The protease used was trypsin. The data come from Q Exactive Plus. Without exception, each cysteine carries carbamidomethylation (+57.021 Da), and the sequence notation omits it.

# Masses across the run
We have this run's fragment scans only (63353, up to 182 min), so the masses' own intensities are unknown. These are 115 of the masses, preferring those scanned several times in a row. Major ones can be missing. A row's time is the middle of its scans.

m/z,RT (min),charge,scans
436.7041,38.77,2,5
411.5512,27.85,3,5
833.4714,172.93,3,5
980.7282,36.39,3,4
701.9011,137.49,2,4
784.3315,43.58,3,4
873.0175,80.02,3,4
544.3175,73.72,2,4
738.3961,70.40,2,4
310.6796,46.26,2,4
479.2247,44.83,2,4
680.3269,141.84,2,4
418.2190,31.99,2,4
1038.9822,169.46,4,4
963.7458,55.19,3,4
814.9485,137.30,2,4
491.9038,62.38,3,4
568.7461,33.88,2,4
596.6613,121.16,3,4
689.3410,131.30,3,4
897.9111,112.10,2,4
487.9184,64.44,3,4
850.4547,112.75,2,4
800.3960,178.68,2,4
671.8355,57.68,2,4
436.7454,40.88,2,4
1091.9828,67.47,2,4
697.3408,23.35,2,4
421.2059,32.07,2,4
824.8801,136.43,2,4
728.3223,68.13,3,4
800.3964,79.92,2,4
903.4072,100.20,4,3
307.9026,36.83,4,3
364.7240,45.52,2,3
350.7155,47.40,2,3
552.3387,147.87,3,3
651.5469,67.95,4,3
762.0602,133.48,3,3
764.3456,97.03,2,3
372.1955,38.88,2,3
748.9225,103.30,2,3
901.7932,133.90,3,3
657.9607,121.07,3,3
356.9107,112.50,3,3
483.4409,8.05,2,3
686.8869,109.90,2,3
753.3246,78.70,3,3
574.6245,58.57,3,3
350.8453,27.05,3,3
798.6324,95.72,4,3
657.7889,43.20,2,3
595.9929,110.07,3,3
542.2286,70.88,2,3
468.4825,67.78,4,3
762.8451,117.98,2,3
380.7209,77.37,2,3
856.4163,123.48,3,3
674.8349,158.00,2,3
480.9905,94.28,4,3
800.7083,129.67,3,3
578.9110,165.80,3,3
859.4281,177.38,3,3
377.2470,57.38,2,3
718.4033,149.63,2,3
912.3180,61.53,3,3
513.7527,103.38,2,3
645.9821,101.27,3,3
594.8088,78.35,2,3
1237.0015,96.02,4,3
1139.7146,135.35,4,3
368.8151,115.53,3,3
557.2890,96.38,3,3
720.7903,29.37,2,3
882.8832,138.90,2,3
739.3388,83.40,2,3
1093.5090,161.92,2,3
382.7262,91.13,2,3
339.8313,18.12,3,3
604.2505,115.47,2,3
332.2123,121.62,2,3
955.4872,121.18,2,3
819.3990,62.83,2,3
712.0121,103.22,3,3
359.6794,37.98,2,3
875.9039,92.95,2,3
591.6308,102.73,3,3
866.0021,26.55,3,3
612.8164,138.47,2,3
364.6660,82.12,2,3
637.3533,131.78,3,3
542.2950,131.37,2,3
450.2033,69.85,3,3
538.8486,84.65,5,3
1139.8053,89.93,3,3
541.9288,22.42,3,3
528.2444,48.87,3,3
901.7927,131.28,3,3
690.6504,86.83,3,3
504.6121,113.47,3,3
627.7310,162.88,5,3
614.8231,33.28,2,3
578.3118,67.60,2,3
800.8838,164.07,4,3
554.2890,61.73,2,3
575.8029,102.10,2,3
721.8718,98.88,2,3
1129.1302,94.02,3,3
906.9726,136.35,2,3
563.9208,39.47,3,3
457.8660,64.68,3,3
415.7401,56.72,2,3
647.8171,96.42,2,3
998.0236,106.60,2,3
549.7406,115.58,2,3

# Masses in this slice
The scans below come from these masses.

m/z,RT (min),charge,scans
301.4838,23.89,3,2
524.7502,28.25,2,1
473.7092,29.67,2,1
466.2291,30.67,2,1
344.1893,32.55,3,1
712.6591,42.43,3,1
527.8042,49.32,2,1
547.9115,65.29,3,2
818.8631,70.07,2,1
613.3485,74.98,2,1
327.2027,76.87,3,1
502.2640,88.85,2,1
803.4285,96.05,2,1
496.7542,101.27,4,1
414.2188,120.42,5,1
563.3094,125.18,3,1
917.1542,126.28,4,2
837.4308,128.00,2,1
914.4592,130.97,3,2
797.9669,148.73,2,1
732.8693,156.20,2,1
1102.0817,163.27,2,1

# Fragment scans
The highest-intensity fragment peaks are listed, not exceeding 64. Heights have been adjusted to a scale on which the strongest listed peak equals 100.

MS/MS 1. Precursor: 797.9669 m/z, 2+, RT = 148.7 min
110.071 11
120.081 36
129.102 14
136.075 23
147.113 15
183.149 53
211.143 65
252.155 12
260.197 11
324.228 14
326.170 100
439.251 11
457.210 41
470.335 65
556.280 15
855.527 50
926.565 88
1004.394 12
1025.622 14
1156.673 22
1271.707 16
Marked peaks: y1+ at 147.113 | y2+ at 260.197 | y4+ at 470.335 | y8+ at 855.527 | y9+ at 926.565 | y10+ at 1025.622 | y11+ at 1156.673 | y12+ at 1271.707 | b2+ at 211.143 | b3+ at 324.228 | b4+ at 439.251 | y1-H2O+ at 129.102 | a2+ at 183.149 | PLD internal at 326.170 | PLDM internal at 457.210 | PLDMV internal at 556.280
Proposed sequence: IPLDMVAGLNTPLIK
Confidence: 99%

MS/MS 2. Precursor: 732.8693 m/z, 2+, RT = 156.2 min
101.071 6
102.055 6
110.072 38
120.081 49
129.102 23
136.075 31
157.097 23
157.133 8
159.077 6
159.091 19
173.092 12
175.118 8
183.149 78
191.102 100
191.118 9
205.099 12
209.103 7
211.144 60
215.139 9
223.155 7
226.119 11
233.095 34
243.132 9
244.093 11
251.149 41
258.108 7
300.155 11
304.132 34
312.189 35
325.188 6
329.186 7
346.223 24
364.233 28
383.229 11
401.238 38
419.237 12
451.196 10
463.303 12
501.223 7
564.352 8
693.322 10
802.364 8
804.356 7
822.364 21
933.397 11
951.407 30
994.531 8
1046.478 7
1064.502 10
Marked peaks: y2+ at 191.102 | y4+ at 401.238 | b2+ at 233.095 | b3+ at 304.132 | b4+ at 451.196 | b6+ at 693.322 | b7+ at 822.364 | b8+ at 951.407 | b9+ at 1064.502 | y2-H2O+ at 173.092 | y4-H2O+ at 383.229 | b7-H2O+ at 804.356 | b8-H2O+ at 933.397 | b9-H2O+ at 1046.478 | a2+ at 205.099 | LP-CO internal at 183.149 | LP internal at 211.144 | IT internal at 215.139 | LE internal at 243.132 | PIT internal at 312.189 | imm(E) at 102.055 | imm(F) at 120.081
Proposed sequence: TMAFLEEELPITA
Confidence: 99%

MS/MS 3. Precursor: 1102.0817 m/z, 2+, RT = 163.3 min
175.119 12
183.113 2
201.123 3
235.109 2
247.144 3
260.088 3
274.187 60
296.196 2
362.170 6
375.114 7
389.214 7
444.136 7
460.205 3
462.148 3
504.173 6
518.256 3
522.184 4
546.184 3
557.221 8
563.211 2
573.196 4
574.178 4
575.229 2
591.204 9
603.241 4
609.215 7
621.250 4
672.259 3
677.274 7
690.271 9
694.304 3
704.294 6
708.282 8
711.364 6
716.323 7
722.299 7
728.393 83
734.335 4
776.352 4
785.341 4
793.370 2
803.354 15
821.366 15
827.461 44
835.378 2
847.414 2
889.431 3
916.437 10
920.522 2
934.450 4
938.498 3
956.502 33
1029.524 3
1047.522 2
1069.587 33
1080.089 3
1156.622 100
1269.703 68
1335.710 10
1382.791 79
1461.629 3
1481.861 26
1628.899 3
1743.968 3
Marked peaks: y1+ at 175.119 | y2+ at 274.187 | y3+ at 389.214 | y4+ at 518.256 | y6+ at 728.393 | y7+ at 827.461 | y8+ at 956.502 | y9+ at 1069.587 | y10+ at 1156.622 | y11+ at 1269.703 | y12+ at 1382.791 | y13+ at 1481.861 | b2+ at 201.123 | b5+ at 460.205 | b6+ at 575.229 | b7+ at 722.299 | b8+ at 821.366 | b9+ at 934.450 | y6-NH3+ at 711.364 | y8-H2O+ at 938.498 | b2-H2O+ at 183.113 | b6-H2O+ at 557.221 | b7-H2O+ at 704.294 | b8-H2O+ at 803.354 | b9-H2O+ at 916.437 | b10-H2O+ at 1029.524 | a7+ at 694.304 | a8+ at 793.370 | FV internal at 247.144 | SGD internal at 260.088 | DFV internal at 362.170 | SGDD internal at 375.114
Proposed sequence: LSSGDDFVLLSLEVPLEDVR
Confidence: 99%

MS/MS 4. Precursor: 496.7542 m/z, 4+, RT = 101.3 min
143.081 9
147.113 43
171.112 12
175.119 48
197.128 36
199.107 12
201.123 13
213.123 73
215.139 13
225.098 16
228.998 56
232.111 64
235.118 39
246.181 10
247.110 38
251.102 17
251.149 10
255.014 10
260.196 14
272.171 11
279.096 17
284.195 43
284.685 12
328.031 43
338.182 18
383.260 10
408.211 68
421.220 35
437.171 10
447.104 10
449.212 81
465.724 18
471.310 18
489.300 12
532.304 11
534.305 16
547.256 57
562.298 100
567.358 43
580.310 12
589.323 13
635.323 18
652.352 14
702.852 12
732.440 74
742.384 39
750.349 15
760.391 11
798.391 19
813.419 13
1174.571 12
Marked peaks: y1+ at 175.119 | y5+ at 652.352 | y6++ at 408.211 | y7++ at 465.724 | y8++ at 547.256 | y11++ at 702.852 | b5+ at 580.310 | y5-NH3+ at 635.323 | y6-NH3+ at 798.391 | b4-H2O+ at 449.212 | b5-H2O+ at 562.298 | b7-H2O+ at 760.391 | a2+ at 215.139 | LSH internal at 338.182
Proposed sequence: ELSHLPTLYDYSAYRR
Confidence: 90%

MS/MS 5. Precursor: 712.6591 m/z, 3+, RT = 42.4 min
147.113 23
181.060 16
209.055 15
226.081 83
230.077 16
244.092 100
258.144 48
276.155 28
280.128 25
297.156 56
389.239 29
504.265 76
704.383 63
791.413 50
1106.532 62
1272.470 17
Marked peaks: y1+ at 147.113 | y2+ at 276.155 | y3+ at 389.239 | y4+ at 504.265 | y6+ at 704.383 | y7+ at 791.413 | y10+ at 1106.532 | b2+ at 244.092 | y2-H2O+ at 258.144 | b2-H2O+ at 226.081 | ND internal at 230.077
Proposed sequence: ENVNDSENKSNNSSIDIEK
Confidence: 90%

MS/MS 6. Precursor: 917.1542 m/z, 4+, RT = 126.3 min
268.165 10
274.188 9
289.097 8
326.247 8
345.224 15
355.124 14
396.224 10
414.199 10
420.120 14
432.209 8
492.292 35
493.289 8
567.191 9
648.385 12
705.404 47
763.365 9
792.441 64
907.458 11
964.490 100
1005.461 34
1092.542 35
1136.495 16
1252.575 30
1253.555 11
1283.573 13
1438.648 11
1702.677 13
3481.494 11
Marked peaks: y2+ at 274.188 | y3+ at 345.224 | y4+ at 492.292 | y6+ at 648.385 | y7+ at 705.404 | y8+ at 792.441 | y9+ at 907.458 | y10+ at 964.490 | y11+ at 1092.542 | y12+ at 1252.575 | y14+ at 1438.648 | b4+ at 432.209 | b7+ at 763.365 | b9+ at 1005.461 | b10+ at 1136.495 | b11+ at 1283.573 | b15+ at 1702.677 | b4-H2O+ at 414.199 | PAV internal at 268.165 | CQ internal at 289.097 | PAVQ internal at 396.224 | CSGD internal at 420.120
Proposed sequence: KDTSPFSQNMFCSGDPAVQQDACQGDSGGVFAVR with an M+2 precursor
Confidence: 98%

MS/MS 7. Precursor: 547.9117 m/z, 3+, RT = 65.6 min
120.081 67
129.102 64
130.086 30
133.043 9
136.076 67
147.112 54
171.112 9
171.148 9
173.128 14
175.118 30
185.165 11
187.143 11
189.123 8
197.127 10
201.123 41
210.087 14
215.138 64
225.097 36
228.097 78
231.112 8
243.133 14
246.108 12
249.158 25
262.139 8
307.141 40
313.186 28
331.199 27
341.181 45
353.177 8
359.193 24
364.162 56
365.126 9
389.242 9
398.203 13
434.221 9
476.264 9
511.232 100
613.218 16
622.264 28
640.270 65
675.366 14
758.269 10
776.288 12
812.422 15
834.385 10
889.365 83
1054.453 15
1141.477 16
Marked peaks: y1+ at 147.112 | y2+ at 307.141 | y3+ at 364.162 | y4+ at 511.232 | y5+ at 640.270 | y9+ at 1054.453 | y10+ at 1141.477 | b8+ at 889.365 | y1-H2O+ at 129.102 | y1-NH3+ at 130.086 | y5-H2O+ at 622.264 | a2+ at 249.158 | IE-CO internal at 215.138 | SH internal at 225.097 | IE internal at 243.133 | FGC internal at 365.126 | imm(F) at 120.081 | imm(C(cam)) at 133.043 | imm(Y) at 136.076
Proposed sequence: IYSHSGEDIEFGCK
Confidence: 99%

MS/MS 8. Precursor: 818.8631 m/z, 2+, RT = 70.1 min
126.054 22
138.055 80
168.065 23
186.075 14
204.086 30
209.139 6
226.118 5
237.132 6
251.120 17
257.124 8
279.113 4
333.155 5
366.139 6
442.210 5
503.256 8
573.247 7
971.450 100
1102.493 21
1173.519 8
Marked peaks: y5+ at 503.256 | y9+ at 971.450 | y10+ at 1102.493 | y11+ at 1173.519 | b2+ at 279.113 | a2+ at 251.120 | PQ internal at 226.118 | GQA internal at 257.124 | FGQ internal at 333.155
Proposed sequence: MFGQAMPQENPGSSR
Confidence: 90%

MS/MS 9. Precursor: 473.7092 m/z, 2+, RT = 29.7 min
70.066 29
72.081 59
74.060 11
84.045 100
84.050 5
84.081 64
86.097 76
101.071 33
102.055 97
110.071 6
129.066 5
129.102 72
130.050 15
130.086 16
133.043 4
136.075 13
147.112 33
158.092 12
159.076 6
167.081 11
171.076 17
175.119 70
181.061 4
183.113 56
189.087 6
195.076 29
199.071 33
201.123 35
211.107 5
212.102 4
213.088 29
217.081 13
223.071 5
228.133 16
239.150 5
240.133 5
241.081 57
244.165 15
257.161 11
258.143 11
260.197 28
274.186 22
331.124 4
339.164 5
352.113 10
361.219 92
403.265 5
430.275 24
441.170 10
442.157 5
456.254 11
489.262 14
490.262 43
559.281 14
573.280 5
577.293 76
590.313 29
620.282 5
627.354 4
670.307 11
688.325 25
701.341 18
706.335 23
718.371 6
Marked peaks: y1+ at 175.119 | y2+ at 274.186 | y3+ at 361.219 | y4+ at 490.262 | y5+ at 577.293 | y6+ at 706.335 | b2+ at 241.081 | y1-NH3+ at 158.092 | y2-NH3+ at 257.161 | y5-H2O+ at 559.281 | y6-H2O+ at 688.325 | b2-H2O+ at 223.071 | b3-H2O+ at 352.113 | a1+ at 84.045 | a2+ at 213.088 | ES-CO internal at 189.087 | ES-H2O internal at 199.071 | ES internal at 217.081 | imm(V) at 72.081 | imm(Q) at 101.071 | imm(E) at 102.055
Proposed sequence: [Gln->pyro-Glu]-QEESESVR
Confidence: 99%

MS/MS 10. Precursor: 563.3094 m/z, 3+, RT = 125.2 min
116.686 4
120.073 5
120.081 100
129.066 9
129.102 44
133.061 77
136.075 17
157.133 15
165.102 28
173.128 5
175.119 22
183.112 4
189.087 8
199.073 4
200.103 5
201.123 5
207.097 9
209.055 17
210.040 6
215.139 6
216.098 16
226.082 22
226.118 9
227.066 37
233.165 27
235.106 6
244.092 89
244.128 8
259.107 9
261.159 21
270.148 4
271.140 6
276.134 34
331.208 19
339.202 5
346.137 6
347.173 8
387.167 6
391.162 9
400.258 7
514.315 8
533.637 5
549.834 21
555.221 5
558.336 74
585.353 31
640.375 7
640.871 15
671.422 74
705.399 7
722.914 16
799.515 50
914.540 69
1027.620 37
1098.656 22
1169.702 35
Marked peaks: y1+ at 175.119 | y3+ at 331.208 | y5+ at 558.336 | y6+ at 671.422 | y7+ at 799.515 | y7++ at 400.258 | y8+ at 914.540 | y9+ at 1027.620 | y9++ at 514.315 | y10+ at 1098.656 | y10++ at 549.834 | y11+ at 1169.702 | y11++ at 585.353 | y13++ at 722.914 | b2+ at 244.092 | b3+ at 391.162 | y12-H2O++ at 640.375 | y12-NH3++ at 640.871 | b2-H2O+ at 226.082 | b2-NH3+ at 227.066 | a2+ at 216.098 | QA internal at 200.103 | DK internal at 244.128 | QAA internal at 271.140 | QF internal at 276.134 | FQA internal at 347.173 | imm(F) at 120.081
Proposed sequence: DQFQAALDKINIGVR
Confidence: 99%

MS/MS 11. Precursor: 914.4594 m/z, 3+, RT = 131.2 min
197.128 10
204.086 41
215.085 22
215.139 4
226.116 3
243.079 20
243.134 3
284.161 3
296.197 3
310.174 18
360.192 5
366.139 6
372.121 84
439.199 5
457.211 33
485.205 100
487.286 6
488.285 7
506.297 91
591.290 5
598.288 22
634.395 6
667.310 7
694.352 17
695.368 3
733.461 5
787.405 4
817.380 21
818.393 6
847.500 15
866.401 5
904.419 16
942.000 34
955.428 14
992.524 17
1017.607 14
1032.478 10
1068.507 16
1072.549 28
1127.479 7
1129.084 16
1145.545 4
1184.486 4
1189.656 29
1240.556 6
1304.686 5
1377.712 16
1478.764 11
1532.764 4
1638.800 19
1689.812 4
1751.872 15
Marked peaks: -
Proposed sequence: none found

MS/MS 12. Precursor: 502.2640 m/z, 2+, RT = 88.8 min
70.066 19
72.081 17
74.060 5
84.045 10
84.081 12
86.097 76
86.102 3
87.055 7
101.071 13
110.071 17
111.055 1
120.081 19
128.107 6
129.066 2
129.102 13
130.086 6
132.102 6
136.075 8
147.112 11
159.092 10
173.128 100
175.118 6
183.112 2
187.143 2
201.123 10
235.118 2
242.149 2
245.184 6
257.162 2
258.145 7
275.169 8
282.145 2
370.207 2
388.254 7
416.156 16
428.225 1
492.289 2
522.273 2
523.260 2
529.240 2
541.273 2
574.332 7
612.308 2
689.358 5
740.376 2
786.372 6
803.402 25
Marked peaks: y1+ at 147.112 | y2+ at 275.169 | y3+ at 388.254 | y4+ at 574.332 | y5+ at 689.358 | y6+ at 803.402 | b2+ at 201.123 | y1-H2O+ at 129.102 | y1-NH3+ at 130.086 | y2-H2O+ at 257.162 | y2-NH3+ at 258.145 | y6-NH3+ at 786.372 | b2-H2O+ at 183.112 | a2+ at 173.128 | LQ internal at 242.149 | NDW internal at 416.156 | WLQ internal at 428.225 | INDW internal at 529.240 | imm(Q-NH3) at 84.045 | imm(K-NH3) at 84.081 | imm(L/I) at 86.097 | imm(N) at 87.055 | imm(Q) at 101.071 | imm(W) at 159.092
Proposed sequence: SINDWLQK
Confidence: 99%

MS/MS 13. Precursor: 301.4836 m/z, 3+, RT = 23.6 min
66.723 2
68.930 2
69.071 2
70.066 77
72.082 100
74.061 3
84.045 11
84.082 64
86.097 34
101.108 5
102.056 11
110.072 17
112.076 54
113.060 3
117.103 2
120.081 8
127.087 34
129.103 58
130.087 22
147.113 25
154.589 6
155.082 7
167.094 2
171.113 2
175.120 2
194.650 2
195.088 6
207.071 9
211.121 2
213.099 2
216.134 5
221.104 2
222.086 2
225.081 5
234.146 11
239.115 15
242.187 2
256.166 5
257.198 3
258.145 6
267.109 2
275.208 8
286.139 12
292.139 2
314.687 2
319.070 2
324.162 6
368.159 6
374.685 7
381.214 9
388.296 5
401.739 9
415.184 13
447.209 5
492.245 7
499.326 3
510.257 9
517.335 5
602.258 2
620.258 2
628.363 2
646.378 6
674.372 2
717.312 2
Marked peaks: y1+ at 147.113 | y1++ at 74.061 | y2+ at 234.146 | y3+ at 381.214 | y4+ at 510.257 | y5++ at 324.162 | y6++ at 374.685 | b2+ at 155.082 | y1-H2O+ at 129.103 | y1-NH3+ at 130.087 | y2-H2O+ at 216.134 | y4-H2O+ at 492.245 | a2+ at 127.087 | THE internal at 368.159 | imm(P) at 70.066 | imm(E-H2O) at 84.045 | imm(K-NH3) at 84.082 | imm(K) at 101.108 | imm(E) at 102.056 | imm(H) at 110.072 | imm(F) at 120.081
Proposed sequence: GPTHEFSK
Confidence: 99%

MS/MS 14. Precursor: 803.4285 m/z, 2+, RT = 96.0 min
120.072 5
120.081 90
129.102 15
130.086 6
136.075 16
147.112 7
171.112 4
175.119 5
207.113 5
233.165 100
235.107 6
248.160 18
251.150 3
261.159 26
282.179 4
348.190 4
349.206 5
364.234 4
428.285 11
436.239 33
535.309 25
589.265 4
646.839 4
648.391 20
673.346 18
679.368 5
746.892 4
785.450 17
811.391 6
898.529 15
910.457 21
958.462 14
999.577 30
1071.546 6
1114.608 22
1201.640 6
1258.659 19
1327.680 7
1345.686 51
Marked peaks: y1+ at 147.112 | y2+ at 248.160 | y3+ at 349.206 | y4+ at 436.239 | y5+ at 535.309 | y6+ at 648.391 | y7+ at 785.450 | y8+ at 898.529 | y9+ at 999.577 | y10+ at 1114.608 | y11+ at 1201.640 | y12+ at 1258.659 | y13+ at 1345.686 | y13++ at 673.346 | y14++ at 746.892 | b2+ at 261.159 | b3+ at 348.190 | b9+ at 958.462 | b10+ at 1071.546 | y1-H2O+ at 129.102 | y1-NH3+ at 130.086 | y13-H2O+ at 1327.680 | b6-H2O+ at 589.265 | a2+ at 233.165 | FS-CO internal at 207.113 | FS internal at 235.107 | LH internal at 251.150 | LHL internal at 364.234 | imm(F) at 120.081
Proposed sequence: LFSGSN[Deamidated]TLHLVSTTK
Confidence: 99%

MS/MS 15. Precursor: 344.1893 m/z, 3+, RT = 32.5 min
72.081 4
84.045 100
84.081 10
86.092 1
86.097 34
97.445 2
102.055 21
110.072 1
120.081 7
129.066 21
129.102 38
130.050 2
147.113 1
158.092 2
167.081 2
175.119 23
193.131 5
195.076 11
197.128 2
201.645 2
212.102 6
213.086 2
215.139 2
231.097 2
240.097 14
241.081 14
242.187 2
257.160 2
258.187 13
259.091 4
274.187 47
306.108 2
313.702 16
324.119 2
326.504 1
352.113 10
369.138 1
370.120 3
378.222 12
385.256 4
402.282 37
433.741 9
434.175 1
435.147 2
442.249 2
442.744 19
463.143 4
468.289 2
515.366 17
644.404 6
Marked peaks: y1+ at 175.119 | y2+ at 274.187 | y3+ at 402.282 | y3++ at 201.645 | y4+ at 515.366 | y4++ at 258.187 | y5+ at 644.404 | y1-NH3+ at 158.092 | y2-NH3+ at 257.160 | y3-NH3+ at 385.256 | y3-NH3++ at 193.131 | y5-H2O++ at 313.702 | y6-H2O++ at 378.222 | y7-H2O++ at 442.249 | y7-NH3++ at 442.744 | b2-H2O+ at 240.097 | b2-NH3+ at 241.081 | b3-H2O+ at 369.138 | b3-NH3+ at 370.120 | a1+ at 102.055 | EE-CO internal at 231.097 | LK internal at 242.187 | EE internal at 259.091 | imm(V) at 72.081 | imm(E-H2O) at 84.045 | imm(K-NH3) at 84.081 | imm(L/I) at 86.097
Proposed sequence: EQEELKVR
Confidence: 99%

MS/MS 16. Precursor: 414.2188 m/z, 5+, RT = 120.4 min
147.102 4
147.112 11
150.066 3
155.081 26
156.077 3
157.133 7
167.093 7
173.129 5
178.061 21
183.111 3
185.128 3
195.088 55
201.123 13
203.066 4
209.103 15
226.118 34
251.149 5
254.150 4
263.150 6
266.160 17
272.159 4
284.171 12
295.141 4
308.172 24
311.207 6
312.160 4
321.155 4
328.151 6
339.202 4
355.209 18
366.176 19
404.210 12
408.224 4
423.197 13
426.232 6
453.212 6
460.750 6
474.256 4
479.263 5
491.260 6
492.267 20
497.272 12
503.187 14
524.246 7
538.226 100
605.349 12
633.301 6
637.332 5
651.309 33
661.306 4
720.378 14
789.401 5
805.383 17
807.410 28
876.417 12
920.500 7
Marked peaks: y1+ at 147.112 | y2+ at 284.171 | y3+ at 355.209 | y4+ at 492.267 | y5+ at 605.349 | y6+ at 720.378 | y7+ at 807.410 | y7++ at 404.210 | y8+ at 920.500 | y8++ at 460.750 | b2+ at 195.088 | b3+ at 308.172 | b4+ at 423.197 | b5+ at 538.226 | b6+ at 651.309 | b8+ at 805.383 | b9+ at 876.417 | y2-H2O+ at 266.160 | y4-H2O+ at 474.256 | y7-H2O+ at 789.401 | b6-H2O+ at 633.301 | a2+ at 167.093 | PG internal at 155.081 | AL-CO internal at 157.133 | LS-CO internal at 173.129 | LS-H2O internal at 183.111 | AL internal at 185.128 | LS internal at 201.123 | SD internal at 203.066 | HA internal at 209.103 | PGA internal at 226.118 | HL internal at 251.149 | ALS-H2O internal at 254.150 | ALS internal at 272.159 | LPGA internal at 339.202 | HLD internal at 366.176 | PGALS internal at 426.232 | SDLH internal at 453.212 | PGALSA internal at 497.272
Proposed sequence: GHLDDLPGALSALSDLHAHK
Confidence: 99%

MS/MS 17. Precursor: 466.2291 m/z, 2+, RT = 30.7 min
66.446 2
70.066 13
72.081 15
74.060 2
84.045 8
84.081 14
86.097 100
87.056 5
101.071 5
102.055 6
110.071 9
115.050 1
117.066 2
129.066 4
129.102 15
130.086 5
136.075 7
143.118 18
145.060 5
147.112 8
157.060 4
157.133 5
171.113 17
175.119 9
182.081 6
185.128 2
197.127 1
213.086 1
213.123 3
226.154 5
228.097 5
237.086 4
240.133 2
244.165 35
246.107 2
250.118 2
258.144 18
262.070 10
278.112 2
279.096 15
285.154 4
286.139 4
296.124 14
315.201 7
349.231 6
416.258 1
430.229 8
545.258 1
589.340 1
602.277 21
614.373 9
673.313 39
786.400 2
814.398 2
Marked peaks: y1+ at 147.112 | y2+ at 244.165 | y3+ at 315.201 | y4+ at 430.229 | y5+ at 545.258 | y6+ at 602.277 | y7+ at 673.313 | y8+ at 786.400 | b2+ at 145.060 | b3+ at 258.144 | y1-H2O+ at 129.102 | y1-NH3+ at 130.086 | y2-H2O+ at 226.154 | b3-H2O+ at 240.133 | a2+ at 117.066 | AG-CO internal at 101.071 | AG internal at 129.066 | GL-CO internal at 143.118 | LA-CO internal at 157.133 | GL internal at 171.113 | LA internal at 185.128 | imm(P) at 70.066 | imm(K-NH3) at 84.081 | imm(L/I) at 86.097
Proposed sequence: SGLAGDDAPK with an M+1 precursor
Confidence: 90%

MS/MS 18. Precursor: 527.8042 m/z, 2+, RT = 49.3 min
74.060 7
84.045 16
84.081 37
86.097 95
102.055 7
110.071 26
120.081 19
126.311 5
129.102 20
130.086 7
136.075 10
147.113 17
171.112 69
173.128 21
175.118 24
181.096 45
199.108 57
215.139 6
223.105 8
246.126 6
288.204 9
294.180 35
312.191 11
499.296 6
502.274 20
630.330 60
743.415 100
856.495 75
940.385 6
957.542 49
Marked peaks: y1+ at 175.118 | y4+ at 502.274 | y5+ at 630.330 | y6+ at 743.415 | y7+ at 856.495 | y8+ at 957.542 | b2+ at 199.108 | b3+ at 312.191 | b2-H2O+ at 181.096 | b3-H2O+ at 294.180 | a2+ at 171.112 | TI internal at 215.139 | imm(T) at 74.060 | imm(Q-NH3) at 84.045 | imm(L/I) at 86.097
Proposed sequence: PTIIQNNVR
Confidence: 99%

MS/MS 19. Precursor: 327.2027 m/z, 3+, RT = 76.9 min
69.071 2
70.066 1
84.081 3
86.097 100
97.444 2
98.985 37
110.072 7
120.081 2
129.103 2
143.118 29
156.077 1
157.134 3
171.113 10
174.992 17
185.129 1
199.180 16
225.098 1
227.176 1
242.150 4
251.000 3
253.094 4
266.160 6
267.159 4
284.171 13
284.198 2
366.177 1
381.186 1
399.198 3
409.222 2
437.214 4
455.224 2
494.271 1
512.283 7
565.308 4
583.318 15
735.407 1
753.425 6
Marked peaks: y2+ at 284.171 | y3+ at 399.198 | y4+ at 512.283 | y5+ at 583.318 | y7+ at 753.425 | b2+ at 227.176 | b3+ at 284.198 | y1-H2O+ at 129.103 | y2-H2O+ at 266.160 | y3-H2O+ at 381.186 | y4-H2O+ at 494.271 | y5-H2O+ at 565.308 | y7-H2O+ at 735.407 | a2+ at 199.180 | IG-CO internal at 143.118 | LA-CO internal at 157.134 | IG internal at 171.113 | LA internal at 185.129 | DH-CO internal at 225.098 | GLA internal at 242.150 | DH internal at 253.094 | LDH internal at 366.177 | ALDH internal at 437.214 | imm(K-NH3) at 84.081 | imm(L/I) at 86.097 | imm(H) at 110.072
Proposed sequence: LIGLALDHK
Confidence: 99%

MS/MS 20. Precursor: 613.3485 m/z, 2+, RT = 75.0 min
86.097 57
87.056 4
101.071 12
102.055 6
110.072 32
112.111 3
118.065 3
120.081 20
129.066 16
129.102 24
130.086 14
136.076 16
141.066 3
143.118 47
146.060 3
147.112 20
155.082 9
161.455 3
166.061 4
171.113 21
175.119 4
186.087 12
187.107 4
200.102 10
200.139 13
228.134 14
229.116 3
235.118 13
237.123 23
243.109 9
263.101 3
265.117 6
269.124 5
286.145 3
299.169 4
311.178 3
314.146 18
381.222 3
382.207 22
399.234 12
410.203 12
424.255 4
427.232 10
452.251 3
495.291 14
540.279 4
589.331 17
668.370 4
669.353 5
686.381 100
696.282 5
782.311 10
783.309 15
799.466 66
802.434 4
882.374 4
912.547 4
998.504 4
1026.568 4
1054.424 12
Marked peaks: y1+ at 147.112 | y5+ at 589.331 | y6+ at 686.381 | y7+ at 799.466 | y8+ at 912.547 | b2+ at 129.066 | b3+ at 200.102 | b4+ at 314.146 | b5+ at 427.232 | y1-H2O+ at 129.102 | y1-NH3+ at 130.086 | y6-H2O+ at 668.370 | y6-NH3+ at 669.353 | b5-NH3+ at 410.203 | a2+ at 101.071 | a5+ at 399.234 | AN internal at 186.087 | NI-CO internal at 200.139 | NI internal at 228.134 | GAN internal at 243.109 | ANI internal at 299.169 | PNNTL internal at 540.279 | imm(L/I) at 86.097 | imm(N) at 87.056
Proposed sequence: AGANILPNNTLK
Confidence: 99%

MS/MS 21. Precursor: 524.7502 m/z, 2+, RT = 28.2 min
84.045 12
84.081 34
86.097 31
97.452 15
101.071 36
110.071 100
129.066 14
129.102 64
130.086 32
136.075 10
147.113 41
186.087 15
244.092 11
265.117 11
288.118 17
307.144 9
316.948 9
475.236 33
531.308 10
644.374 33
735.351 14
Marked peaks: y1+ at 147.113 | y2+ at 307.144 | y4+ at 475.236 | y6+ at 735.351 | b2+ at 129.066 | b3+ at 186.087 | y1-H2O+ at 129.102 | y1-NH3+ at 130.086 | a2+ at 101.071 | imm(Q-NH3) at 84.045 | imm(K-NH3) at 84.081 | imm(L/I) at 86.097
Proposed sequence: GAGQIM[Oxidation]PACK
Confidence: 99%

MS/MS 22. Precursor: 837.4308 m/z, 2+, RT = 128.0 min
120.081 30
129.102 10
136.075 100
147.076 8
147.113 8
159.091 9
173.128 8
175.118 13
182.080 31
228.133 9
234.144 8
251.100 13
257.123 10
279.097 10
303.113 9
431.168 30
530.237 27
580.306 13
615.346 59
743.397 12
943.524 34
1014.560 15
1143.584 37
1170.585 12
Marked peaks: -
Proposed sequence: none found

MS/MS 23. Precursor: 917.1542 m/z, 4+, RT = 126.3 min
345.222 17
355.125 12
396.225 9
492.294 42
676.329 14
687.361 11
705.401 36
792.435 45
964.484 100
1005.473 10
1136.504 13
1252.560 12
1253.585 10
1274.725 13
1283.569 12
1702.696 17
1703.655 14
Marked peaks: y3+ at 345.222 | y4+ at 492.294 | y7+ at 705.401 | y8+ at 792.435 | y10+ at 964.484 | y12+ at 1252.560 | b6+ at 676.329 | b9+ at 1005.473 | b10+ at 1136.504 | b11+ at 1283.569 | b15+ at 1702.696 | PAVQ internal at 396.225
Proposed sequence: KDTSPFSQNMFCSGDPAVQQDACQGDSGGVFAVR with an M+2 precursor
Confidence: 90%

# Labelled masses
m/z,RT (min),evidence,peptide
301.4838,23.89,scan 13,GPTHEFSK
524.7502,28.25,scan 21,GAGQIM[Oxidation]PACK
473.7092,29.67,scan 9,[Gln->pyro-Glu]-QEESESVR
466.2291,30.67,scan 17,SGLAGDDAPK with an M+1 precursor
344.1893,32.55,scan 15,EQEELKVR
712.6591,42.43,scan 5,ENVNDSENKSNNSSIDIEK
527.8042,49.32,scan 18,PTIIQNNVR
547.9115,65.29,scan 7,IYSHSGEDIEFGCK
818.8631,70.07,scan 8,MFGQAMPQENPGSSR
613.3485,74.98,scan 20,AGANILPNNTLK
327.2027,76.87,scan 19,LIGLALDHK
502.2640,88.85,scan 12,SINDWLQK
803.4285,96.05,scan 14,LFSGSN[Deamidated]TLHLVSTTK
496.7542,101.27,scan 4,ELSHLPTLYDYSAYRR
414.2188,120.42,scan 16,GHLDDLPGALSALSDLHAHK
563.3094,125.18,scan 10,DQFQAALDKINIGVR
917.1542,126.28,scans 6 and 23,KDTSPFSQNMFCSGDPAVQQDACQGDSGGVFAVR with an M+2 precursor
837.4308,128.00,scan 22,unknown
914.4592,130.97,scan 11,unknown
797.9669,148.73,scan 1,IPLDMVAGLNTPLIK
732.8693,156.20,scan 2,TMAFLEEELPITA
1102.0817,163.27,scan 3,LSSGDDFVLLSLEVPLEDVR